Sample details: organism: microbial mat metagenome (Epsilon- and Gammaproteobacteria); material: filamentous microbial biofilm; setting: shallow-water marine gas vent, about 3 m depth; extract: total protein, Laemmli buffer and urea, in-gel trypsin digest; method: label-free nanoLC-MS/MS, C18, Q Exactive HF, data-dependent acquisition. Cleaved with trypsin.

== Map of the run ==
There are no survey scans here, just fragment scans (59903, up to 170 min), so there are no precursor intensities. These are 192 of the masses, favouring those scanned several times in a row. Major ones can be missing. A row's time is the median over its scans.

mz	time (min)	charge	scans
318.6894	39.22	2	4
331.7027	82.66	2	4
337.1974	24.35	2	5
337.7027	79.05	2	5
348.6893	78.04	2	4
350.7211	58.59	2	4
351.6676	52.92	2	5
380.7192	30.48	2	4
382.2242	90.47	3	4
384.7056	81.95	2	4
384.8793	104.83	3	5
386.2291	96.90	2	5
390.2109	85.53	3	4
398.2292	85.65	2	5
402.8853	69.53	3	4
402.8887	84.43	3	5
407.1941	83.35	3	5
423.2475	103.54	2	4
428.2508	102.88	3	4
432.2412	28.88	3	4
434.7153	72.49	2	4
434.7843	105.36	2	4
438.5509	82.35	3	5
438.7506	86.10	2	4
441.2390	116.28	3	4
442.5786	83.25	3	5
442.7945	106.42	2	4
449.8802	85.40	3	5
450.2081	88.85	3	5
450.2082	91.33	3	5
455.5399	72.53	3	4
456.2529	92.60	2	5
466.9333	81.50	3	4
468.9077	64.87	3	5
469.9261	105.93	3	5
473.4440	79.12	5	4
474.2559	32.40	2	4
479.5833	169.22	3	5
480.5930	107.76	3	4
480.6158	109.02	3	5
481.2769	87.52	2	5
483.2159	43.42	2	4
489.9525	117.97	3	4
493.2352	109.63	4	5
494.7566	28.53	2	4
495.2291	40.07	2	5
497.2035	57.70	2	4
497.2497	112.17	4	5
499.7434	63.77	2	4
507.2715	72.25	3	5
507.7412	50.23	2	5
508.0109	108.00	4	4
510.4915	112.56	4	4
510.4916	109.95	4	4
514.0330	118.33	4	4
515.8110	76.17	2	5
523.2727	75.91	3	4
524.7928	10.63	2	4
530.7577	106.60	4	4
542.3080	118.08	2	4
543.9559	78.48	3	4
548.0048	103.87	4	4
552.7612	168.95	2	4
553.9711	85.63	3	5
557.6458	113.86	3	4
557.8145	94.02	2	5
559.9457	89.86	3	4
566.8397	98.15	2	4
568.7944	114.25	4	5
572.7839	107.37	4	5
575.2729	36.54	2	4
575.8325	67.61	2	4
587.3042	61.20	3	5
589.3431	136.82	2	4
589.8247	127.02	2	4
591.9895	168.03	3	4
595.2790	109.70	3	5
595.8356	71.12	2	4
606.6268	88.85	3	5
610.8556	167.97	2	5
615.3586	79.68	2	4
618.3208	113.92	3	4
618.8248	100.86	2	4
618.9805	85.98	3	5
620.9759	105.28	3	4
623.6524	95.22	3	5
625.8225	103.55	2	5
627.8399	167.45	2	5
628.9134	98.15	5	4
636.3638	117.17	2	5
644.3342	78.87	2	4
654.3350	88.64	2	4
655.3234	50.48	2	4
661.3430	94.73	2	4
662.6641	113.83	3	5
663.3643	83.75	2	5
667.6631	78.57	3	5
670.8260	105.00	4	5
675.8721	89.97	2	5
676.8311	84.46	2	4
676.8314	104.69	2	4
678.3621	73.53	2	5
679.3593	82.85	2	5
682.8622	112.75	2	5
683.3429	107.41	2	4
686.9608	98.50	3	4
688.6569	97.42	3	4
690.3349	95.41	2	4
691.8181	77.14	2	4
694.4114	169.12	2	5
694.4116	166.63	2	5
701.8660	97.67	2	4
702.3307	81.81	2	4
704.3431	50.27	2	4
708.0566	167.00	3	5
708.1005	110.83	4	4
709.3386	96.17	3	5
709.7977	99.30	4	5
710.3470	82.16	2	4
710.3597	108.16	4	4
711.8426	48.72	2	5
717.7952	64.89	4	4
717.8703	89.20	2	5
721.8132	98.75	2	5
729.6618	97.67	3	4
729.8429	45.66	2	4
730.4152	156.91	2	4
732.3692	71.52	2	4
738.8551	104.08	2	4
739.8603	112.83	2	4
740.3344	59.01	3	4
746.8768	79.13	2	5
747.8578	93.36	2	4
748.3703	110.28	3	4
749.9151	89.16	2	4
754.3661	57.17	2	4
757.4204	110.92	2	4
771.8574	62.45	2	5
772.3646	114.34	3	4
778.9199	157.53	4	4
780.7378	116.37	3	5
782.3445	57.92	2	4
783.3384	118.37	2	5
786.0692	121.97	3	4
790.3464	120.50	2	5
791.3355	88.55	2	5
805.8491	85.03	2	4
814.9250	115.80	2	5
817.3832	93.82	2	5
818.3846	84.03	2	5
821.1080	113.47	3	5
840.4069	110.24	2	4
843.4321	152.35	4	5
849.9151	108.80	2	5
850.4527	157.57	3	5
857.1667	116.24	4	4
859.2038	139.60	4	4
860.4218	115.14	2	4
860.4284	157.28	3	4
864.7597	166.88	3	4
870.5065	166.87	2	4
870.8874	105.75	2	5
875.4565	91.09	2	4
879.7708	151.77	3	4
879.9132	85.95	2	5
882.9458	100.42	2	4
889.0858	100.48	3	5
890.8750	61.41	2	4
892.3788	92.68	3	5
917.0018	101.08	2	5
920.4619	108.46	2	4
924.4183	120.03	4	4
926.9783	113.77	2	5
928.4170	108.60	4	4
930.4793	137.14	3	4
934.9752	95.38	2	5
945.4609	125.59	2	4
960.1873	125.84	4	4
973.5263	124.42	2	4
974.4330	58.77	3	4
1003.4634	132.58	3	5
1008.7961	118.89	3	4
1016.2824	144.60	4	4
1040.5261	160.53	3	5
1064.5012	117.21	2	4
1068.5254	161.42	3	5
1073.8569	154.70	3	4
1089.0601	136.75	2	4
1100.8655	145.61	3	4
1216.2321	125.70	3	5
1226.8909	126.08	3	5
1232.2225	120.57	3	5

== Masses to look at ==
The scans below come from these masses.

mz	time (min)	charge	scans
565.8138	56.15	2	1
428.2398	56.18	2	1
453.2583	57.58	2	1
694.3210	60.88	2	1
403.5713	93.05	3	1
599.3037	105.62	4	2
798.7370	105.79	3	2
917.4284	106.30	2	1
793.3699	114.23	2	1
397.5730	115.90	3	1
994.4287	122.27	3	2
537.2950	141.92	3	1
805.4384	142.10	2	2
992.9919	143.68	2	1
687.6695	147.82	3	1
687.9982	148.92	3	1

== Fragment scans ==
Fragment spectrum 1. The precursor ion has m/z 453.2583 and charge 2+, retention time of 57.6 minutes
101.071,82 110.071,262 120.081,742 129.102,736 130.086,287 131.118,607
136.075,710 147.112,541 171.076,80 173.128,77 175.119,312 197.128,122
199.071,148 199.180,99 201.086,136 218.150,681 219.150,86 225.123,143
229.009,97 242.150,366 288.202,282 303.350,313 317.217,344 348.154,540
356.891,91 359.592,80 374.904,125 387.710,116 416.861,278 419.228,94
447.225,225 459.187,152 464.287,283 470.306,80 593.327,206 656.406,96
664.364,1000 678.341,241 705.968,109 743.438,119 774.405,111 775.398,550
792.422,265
Peak labels: 147.112 (y1), 218.150 (y2), 317.217 (y3), 464.287 (y4), 593.327 (y5), 664.364 (y6), 792.422 (y7), 242.150 (b2), 129.102 (y1-18), 130.086 (y1-17), 774.405 (y7-18), 775.398 (y7-17), 387.710 (y7-18^2+), 225.123 (b2-17), 201.086 (internal AE), 348.154 (internal AEF), 447.225 (internal AEFV), 101.071 (Imm-Q), 120.081 (Imm-F)
Best hit: IQAEFVAK
Chance of being right: 99%

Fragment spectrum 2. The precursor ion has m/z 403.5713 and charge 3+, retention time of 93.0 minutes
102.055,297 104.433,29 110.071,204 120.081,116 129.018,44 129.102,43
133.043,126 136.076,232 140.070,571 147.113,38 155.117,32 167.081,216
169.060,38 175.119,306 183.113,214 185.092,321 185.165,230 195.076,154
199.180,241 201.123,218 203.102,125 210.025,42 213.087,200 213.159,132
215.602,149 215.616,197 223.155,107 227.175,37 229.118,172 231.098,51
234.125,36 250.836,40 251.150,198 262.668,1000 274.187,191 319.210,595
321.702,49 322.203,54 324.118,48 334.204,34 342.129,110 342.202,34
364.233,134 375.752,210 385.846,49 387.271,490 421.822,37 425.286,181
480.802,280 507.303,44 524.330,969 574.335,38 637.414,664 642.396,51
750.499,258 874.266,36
Peak labels: 175.119 (y1), 274.187 (y2), 387.271 (y3), 524.330 (y4), 262.668 (y4^2+), 637.414 (y5), 319.210 (y5^2+), 750.499 (y6), 375.752 (y6^2+), 425.286 (y7^2+), 231.098 (b2), 507.303 (y4-17), 480.802 (y8-18^2+), 213.087 (b2-18), 342.129 (b3-18), 102.055 (a1), 203.102 (a2), 185.165 (internal VI-28), 199.180 (internal IL-28), 201.123 (internal EV-28), 213.159 (internal VI), 223.155 (internal LH-28), 227.175 (internal IL), 229.118 (internal EV), 251.150 (internal LH), 342.202 (internal EVI), 364.233 (internal ILH), 110.071 (Imm-H)
Best hit: ETEVILHIVR
Chance of being right: 99%

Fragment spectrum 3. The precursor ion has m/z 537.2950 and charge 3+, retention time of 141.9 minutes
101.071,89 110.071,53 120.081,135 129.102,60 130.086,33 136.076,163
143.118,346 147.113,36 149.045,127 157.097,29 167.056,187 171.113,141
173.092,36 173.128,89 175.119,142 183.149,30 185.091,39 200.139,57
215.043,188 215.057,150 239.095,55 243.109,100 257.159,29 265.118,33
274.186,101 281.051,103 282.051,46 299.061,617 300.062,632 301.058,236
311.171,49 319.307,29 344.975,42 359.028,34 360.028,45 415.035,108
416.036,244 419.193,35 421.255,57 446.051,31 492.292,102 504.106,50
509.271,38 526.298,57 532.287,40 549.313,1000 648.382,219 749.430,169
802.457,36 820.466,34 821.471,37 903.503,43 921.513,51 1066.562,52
Peak labels: 175.119 (y1), 274.186 (y2), 421.255 (y3), 492.292 (y4), 549.313 (y5), 648.382 (y6), 749.430 (y7), 820.466 (y8), 921.513 (y9), 171.113 (b2), 526.298 (b5), 257.159 (y2-17), 532.287 (y5-17), 802.457 (y8-18), 903.503 (y9-18), 1066.562 (y10-18), 509.271 (b5-17), 143.118 (a2), 129.102 (internal VG-28), 157.097 (internal VG), 173.092 (internal TA), 243.109 (internal QN), 265.118 (internal YT), 101.071 (Imm-Q), 120.081 (Imm-F), 136.076 (Imm-Y)
Best hit: GLQNIYTATVGAFVR
Chance of being right: 99%

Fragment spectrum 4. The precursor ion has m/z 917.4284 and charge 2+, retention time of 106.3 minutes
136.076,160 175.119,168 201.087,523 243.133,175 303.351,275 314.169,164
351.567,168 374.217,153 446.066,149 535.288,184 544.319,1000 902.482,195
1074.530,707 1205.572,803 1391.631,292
Peak labels: 175.119 (y1), 374.217 (y3), 544.319 (y5), 902.482 (y8), 1074.530 (y10), 1205.572 (y11), 1391.631 (y13), 201.087 (b2), 314.169 (b3), 243.133 (internal EI)
Best hit: AEIEGEMGDMQVGLQAR
Chance of being right: 99%

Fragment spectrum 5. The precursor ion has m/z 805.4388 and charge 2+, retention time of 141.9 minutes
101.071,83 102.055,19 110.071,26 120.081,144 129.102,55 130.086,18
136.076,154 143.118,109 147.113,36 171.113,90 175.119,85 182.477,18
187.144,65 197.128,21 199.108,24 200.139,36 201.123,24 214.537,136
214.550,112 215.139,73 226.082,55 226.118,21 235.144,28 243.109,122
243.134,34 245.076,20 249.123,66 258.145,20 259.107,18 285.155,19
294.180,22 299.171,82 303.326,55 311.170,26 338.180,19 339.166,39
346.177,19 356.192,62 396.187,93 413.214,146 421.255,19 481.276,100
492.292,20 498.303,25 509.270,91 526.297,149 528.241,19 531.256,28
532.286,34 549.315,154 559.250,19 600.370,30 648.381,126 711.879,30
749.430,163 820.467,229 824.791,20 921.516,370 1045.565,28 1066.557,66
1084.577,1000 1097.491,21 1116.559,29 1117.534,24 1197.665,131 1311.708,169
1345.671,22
Same neutral mass as scan 3, in a different charge state and at about the same time. Recurring here: scan 3's y1, y3, y4, y5, y6, y7, y8 and y9.
Peak labels: 175.119 (y1), 421.255 (y3), 492.292 (y4), 549.315 (y5), 648.381 (y6), 749.430 (y7), 820.467 (y8), 921.516 (y9), 1084.577 (y10), 1197.665 (y11), 1311.708 (y12), 171.113 (b2), 299.171 (b3), 413.214 (b4), 526.297 (b5), 532.286 (y5-17), 711.879 (y13-17^2+), 396.187 (b4-17), 509.270 (b5-17), 143.118 (a2), 498.303 (a5), 201.123 (internal TV), 243.109 (internal QN), 258.145 (internal TVG), 356.192 (internal LQN), 101.071 (Imm-Q), 120.081 (Imm-F), 136.076 (Imm-Y)
Best hit: GLQNIYTATVGAFVR
Chance of being right: 99%

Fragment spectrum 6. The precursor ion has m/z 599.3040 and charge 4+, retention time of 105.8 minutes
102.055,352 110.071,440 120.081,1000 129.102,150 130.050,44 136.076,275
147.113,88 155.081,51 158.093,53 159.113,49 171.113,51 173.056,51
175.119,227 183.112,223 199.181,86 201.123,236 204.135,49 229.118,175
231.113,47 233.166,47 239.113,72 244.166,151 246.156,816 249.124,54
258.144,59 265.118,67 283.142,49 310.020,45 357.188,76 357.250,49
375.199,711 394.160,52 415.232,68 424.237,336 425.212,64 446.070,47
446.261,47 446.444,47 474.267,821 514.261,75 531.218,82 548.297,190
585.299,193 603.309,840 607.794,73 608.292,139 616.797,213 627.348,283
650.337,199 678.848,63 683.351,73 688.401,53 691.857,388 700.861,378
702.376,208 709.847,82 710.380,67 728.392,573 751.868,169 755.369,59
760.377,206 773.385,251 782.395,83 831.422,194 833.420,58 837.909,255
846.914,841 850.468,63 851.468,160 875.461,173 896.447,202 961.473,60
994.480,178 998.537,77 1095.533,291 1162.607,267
Peak labels: 175.119 (y1), 246.156 (y2), 375.199 (y3), 474.267 (y4), 603.309 (y5), 702.376 (y6), 831.422 (y7), 994.480 (y8), 1095.533 (y9), 616.797 (y10^2+), 709.847 (y12^2+), 760.377 (y13^2+), 627.348 (b5), 728.392 (b6), 875.461 (b7), 1162.607 (b10), 650.337 (b11^2+), 700.861 (b12^2+), 782.395 (b13^2+), 846.914 (b14^2+), 896.447 (b15^2+), 158.093 (y1-17), 357.188 (y3-18), 585.299 (y5-18), 607.794 (y10-18^2+), 710.380 (b6-18), 691.857 (b12-18^2+), 773.385 (b13-18^2+), 837.909 (b14-18^2+), 199.181 (a2), 201.123 (internal EV-28), 229.118 (internal EV), 231.113 (internal TF-18), 239.113 (internal HT), 249.124 (internal TF), 265.118 (internal TY), 394.160 (internal TYE), 425.212 (internal TSVH), 514.261 (internal LRED), 531.218 (internal HTYE), 102.055 (Imm-E), 110.071 (Imm-H), 120.081 (Imm-F), 136.076 (Imm-Y)
Best hit: ILREDTFTSVHTYEVEVEAR
Chance of being right: 99%

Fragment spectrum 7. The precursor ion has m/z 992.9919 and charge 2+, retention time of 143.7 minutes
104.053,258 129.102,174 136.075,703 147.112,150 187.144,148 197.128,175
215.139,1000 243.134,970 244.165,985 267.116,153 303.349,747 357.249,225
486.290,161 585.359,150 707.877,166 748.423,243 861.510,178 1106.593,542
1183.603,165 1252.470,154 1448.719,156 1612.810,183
Peak labels: 147.112 (y1), 244.165 (y2), 357.249 (y3), 486.290 (y4), 585.359 (y5), 748.423 (y6), 861.510 (y7), 1106.593 (y9), 243.134 (b2), 129.102 (y1-18), 215.139 (a2), 104.053 (Imm-M), 136.075 (Imm-Y)
Best hit: EIMYDNLNMIYVEIPK
Chance of being right: 99%

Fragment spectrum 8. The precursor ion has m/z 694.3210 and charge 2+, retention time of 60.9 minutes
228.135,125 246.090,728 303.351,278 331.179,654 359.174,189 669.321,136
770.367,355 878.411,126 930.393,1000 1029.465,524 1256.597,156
Peak labels: 669.321 (y6), 770.367 (y7), 930.393 (y8), 1029.465 (y9), 1256.597 (y12), 246.090 (b3), 359.174 (b4), 331.179 (a4), 228.135 (internal GGL)
Best hit: MGGLVC[Carbamidomethyl]TSSNAYK
Chance of being right: 99%

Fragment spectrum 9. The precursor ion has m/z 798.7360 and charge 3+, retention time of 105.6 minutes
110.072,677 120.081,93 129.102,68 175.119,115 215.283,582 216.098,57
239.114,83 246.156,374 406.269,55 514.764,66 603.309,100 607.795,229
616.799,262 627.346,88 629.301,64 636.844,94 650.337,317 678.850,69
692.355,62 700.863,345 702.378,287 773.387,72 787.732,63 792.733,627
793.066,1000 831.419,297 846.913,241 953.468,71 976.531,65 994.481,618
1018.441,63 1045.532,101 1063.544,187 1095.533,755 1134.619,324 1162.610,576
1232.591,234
The same neutral mass as scan 6, in a different charge state and at about the same time. The peaks in common include that scan's y1, y2, y5, y6, y7, y8, y9 and y10^2+.
Peak labels: 175.119 (y1), 246.156 (y2), 603.309 (y5), 702.378 (y6), 831.419 (y7), 994.481 (y8), 1095.533 (y9), 1232.591 (y10), 616.799 (y10^2+), 627.346 (b5), 1063.544 (b9), 1162.610 (b10), 650.337 (b11^2+), 700.863 (b12^2+), 846.913 (b14^2+), 607.795 (y10-18^2+), 1045.532 (b9-18), 692.355 (b12-17^2+), 773.387 (b13-18^2+), 1134.619 (a10), 792.733 (p-18^3+), 793.066 (p-17^3+), 239.114 (internal HT), 110.072 (Imm-H), 120.081 (Imm-F)
Best hit: ILREDTFTSVHTYEVEVEAR
Chance of being right: 99%

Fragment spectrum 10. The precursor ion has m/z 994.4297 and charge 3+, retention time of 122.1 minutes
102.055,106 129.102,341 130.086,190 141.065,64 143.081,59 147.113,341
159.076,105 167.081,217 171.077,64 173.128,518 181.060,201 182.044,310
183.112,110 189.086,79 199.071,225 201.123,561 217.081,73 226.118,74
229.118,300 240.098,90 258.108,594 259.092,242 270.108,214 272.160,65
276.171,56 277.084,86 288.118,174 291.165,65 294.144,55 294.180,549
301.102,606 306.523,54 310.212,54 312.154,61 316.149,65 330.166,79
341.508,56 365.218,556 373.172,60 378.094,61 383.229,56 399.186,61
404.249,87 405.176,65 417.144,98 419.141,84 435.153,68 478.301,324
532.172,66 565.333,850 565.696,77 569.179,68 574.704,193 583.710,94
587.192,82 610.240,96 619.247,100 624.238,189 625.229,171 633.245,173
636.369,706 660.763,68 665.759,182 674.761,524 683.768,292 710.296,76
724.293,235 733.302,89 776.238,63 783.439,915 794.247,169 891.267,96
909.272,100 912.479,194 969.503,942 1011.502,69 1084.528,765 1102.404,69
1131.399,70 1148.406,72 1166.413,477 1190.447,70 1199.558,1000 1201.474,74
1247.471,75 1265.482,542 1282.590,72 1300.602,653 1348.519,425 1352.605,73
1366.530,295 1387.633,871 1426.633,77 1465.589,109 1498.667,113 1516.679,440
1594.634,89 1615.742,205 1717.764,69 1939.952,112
Peak labels: 147.113 (y1), 294.180 (y2), 365.218 (y3), 183.112 (y3^2+), 478.301 (y4), 565.333 (y5), 636.369 (y6), 783.439 (y7), 912.479 (y8), 969.503 (y9), 1084.528 (y10), 1199.558 (y11), 1300.602 (y12), 1387.633 (y13), 1516.679 (y14), 1615.742 (y15), 159.076 (b2), 1465.589 (b13), 1594.634 (b14), 129.102 (y1-18), 130.086 (y1-17), 276.171 (y2-18), 1282.590 (y12-18), 1498.667 (y14-18), 141.065 (b2-18), 171.077 (internal ST-18), 173.128 (internal VT-28), 189.086 (internal ST), 199.071 (internal ES-18), 201.123 (internal VT), 217.081 (internal ES), 229.118 (internal EV), 240.098 (internal EQ-18), 258.108 (internal EQ), 259.092 (internal EE), 272.160 (internal ASL), 312.154 (internal EVT-18), 316.149 (internal VES), 330.166 (internal EVT), 405.176 (internal GEFA), 419.141 (internal STDD), 102.055 (Imm-E)
Best hit: GTMMDDEEQEVTVESTDDGEFASLAFK
Chance of being right: 90%

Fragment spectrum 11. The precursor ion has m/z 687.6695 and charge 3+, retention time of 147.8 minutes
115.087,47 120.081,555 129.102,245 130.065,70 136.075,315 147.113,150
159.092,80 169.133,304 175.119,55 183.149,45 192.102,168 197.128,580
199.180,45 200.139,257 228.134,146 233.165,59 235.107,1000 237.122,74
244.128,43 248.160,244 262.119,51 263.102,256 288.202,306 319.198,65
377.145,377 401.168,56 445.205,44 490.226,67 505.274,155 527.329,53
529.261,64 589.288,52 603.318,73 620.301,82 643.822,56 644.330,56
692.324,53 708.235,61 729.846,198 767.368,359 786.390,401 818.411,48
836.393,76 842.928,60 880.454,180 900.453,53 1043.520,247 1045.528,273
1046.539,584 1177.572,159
Peak labels: 147.113 (y1), 248.160 (y2), 319.198 (y3), 505.274 (y4), 620.301 (y5), 767.368 (y6), 880.454 (y7), 1043.520 (y8), 643.822 (y10^2+), 729.846 (y12^2+), 786.390 (y13^2+), 842.928 (y14^2+), 263.102 (b2), 377.145 (b3), 490.226 (b4), 603.318 (b5), 129.102 (y1-18), 692.324 (y11-18^2+), 235.107 (a2), 200.139 (internal NI-28), 228.134 (internal NI), 244.128 (internal DK), 262.119 (internal FN), 401.168 (internal LGDD), 120.081 (Imm-F), 136.075 (Imm-Y), 159.092 (Imm-W)
Best hit: DFNILGDDKYIFDWATK
Chance of being right: 99%

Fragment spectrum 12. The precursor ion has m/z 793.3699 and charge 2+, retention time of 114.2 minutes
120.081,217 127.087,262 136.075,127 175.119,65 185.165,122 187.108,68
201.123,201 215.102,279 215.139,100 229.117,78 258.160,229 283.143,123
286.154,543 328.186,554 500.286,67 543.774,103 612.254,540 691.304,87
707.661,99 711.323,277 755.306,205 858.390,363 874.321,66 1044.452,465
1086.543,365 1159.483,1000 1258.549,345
Peak labels: 175.119 (y1), 612.254 (y5), 711.323 (y6), 858.390 (y7), 1044.452 (y9), 1159.483 (y10), 1258.549 (y11), 215.102 (b2), 328.186 (b3), 187.108 (a2), 201.123 (internal DI-28), 229.117 (internal DI), 120.081 (Imm-F), 136.075 (Imm-Y)
Best hit: VDIVDGEFVGC[Carbamidomethyl]YGR
Chance of being right: 99%

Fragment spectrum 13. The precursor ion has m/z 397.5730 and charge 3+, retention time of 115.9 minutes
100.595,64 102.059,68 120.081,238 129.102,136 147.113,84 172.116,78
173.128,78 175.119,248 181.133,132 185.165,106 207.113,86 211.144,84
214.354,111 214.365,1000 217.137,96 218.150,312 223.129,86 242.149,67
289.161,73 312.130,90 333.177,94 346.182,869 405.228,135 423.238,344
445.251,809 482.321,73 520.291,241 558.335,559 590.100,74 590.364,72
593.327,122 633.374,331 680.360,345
Peak labels: 175.119 (y1), 289.161 (y2), 346.182 (y3), 445.251 (y4), 223.129 (y4^2+), 558.335 (y5), 423.238 (b3), 520.291 (b4), 633.374 (b5), 405.228 (b3-18), 211.144 (internal PI), 120.081 (Imm-F)
Best hit: KFFPILVGNR
Chance of being right: 99%

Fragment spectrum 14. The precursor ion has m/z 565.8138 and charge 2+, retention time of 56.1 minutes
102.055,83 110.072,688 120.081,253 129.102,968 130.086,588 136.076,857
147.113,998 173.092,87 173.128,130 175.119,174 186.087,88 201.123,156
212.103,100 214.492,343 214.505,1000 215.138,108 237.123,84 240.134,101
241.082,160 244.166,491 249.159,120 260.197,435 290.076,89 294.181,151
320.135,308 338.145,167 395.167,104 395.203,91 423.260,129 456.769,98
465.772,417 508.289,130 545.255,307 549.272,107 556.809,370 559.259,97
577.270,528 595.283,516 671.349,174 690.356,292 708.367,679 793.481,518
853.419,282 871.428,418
Peak labels: 147.113 (y1), 260.197 (y2), 423.260 (y3), 793.481 (y7), 465.772 (y8^2+), 338.145 (b3), 395.167 (b4), 595.283 (b6), 708.367 (b7), 871.428 (b8), 129.102 (y1-18), 130.086 (y1-17), 456.769 (y8-18^2+), 320.135 (b3-18), 577.270 (b6-18), 690.356 (b7-18), 853.419 (b8-18), 102.055 (a1), 173.092 (a2), 556.809 (p-18^2+), 173.128 (internal TV-28), 201.123 (internal TV), 395.203 (internal HGTV), 110.072 (Imm-H), 136.076 (Imm-Y)
Best hit: EAHGTVIYIK
Chance of being right: 99%

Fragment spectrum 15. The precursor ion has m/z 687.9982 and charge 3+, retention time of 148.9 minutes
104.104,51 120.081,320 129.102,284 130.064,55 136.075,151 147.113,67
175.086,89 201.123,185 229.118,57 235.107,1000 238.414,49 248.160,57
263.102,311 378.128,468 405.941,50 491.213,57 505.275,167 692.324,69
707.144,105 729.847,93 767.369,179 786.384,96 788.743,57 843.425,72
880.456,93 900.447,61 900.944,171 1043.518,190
Compared with scan 11, the neutral mass is about 0.99 Da heavier. Shared peaks include scan 11's y1, y2, y4, y6, y7, y8, y12^2+ and y13^2+. Moved by the same mass: that scan's b3 to 378.128, b4 to 491.213.
Peak labels: 147.113 (y1), 248.160 (y2), 505.275 (y4), 767.369 (y6), 880.456 (y7), 1043.518 (y8), 729.847 (y12^2+), 786.384 (y13^2+), 900.447 (y15^2+), 263.102 (b2), 378.128 (b3), 491.213 (b4), 129.102 (y1-18), 692.324 (y11-18^2+), 235.107 (a2), 201.123 (internal N[Deamidated]I-28), 229.118 (internal N[Deamidated]I), 120.081 (Imm-F), 136.075 (Imm-Y)
Best hit: DFN[Deamidated]ILGDDKYIFDWATK
Chance of being right: 99%

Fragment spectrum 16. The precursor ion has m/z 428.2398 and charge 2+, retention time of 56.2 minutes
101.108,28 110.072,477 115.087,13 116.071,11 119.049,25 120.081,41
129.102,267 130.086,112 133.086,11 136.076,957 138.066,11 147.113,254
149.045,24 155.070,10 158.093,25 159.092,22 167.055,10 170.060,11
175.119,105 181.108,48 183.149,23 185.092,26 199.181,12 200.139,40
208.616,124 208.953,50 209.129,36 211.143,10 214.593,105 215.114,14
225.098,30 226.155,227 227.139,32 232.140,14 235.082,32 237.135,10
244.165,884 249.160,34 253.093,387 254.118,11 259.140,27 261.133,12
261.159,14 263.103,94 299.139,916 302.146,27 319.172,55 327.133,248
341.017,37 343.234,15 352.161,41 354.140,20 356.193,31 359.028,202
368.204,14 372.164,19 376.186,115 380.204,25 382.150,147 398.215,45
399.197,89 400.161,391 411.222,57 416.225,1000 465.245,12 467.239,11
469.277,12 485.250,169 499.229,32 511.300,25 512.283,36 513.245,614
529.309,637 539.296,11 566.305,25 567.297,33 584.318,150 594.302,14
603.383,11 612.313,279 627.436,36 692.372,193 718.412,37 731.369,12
Peak labels: 147.113 (y1), 244.165 (y2), 603.383 (y5), 718.412 (y6), 253.093 (b2), 465.245 (b4), 612.313 (b5), 129.102 (y1-18), 130.086 (y1-17), 226.155 (y2-18), 227.139 (y2-17), 235.082 (b2-18), 594.302 (b5-18), 225.098 (a2), 584.318 (a5), 101.108 (Imm-K), 110.072 (Imm-H), 120.081 (Imm-F)
Best hit: HDLVFPK
Chance of being right: 60%
Likely co-fragmented peptide: YYLPSGR, charge 2, m/z 428.22; its peaks: 175.119 (y1), 232.140 (y2), 319.172 (y3), 327.133 (b2), 416.225 (y4), 529.309 (y5), 692.372 (y6)

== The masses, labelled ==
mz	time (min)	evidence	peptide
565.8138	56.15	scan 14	EAHGTVIYIK
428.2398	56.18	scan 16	HDLVFPK (uncertain)
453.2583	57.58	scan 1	IQAEFVAK
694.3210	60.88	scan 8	MGGLVC[Carbamidomethyl]TSSNAYK
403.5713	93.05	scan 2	ETEVILHIVR
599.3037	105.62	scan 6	ILREDTFTSVHTYEVEVEAR
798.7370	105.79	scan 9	ILREDTFTSVHTYEVEVEAR
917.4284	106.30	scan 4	AEIEGEMGDMQVGLQAR
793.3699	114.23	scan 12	VDIVDGEFVGC[Carbamidomethyl]YGR
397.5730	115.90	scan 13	KFFPILVGNR
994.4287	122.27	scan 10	GTMMDDEEQEVTVESTDDGEFASLAFK
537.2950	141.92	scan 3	GLQNIYTATVGAFVR
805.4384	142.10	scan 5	GLQNIYTATVGAFVR
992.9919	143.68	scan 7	EIMYDNLNMIYVEIPK
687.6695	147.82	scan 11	DFNILGDDKYIFDWATK
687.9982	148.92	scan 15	DFN[Deamidated]ILGDDKYIFDWATK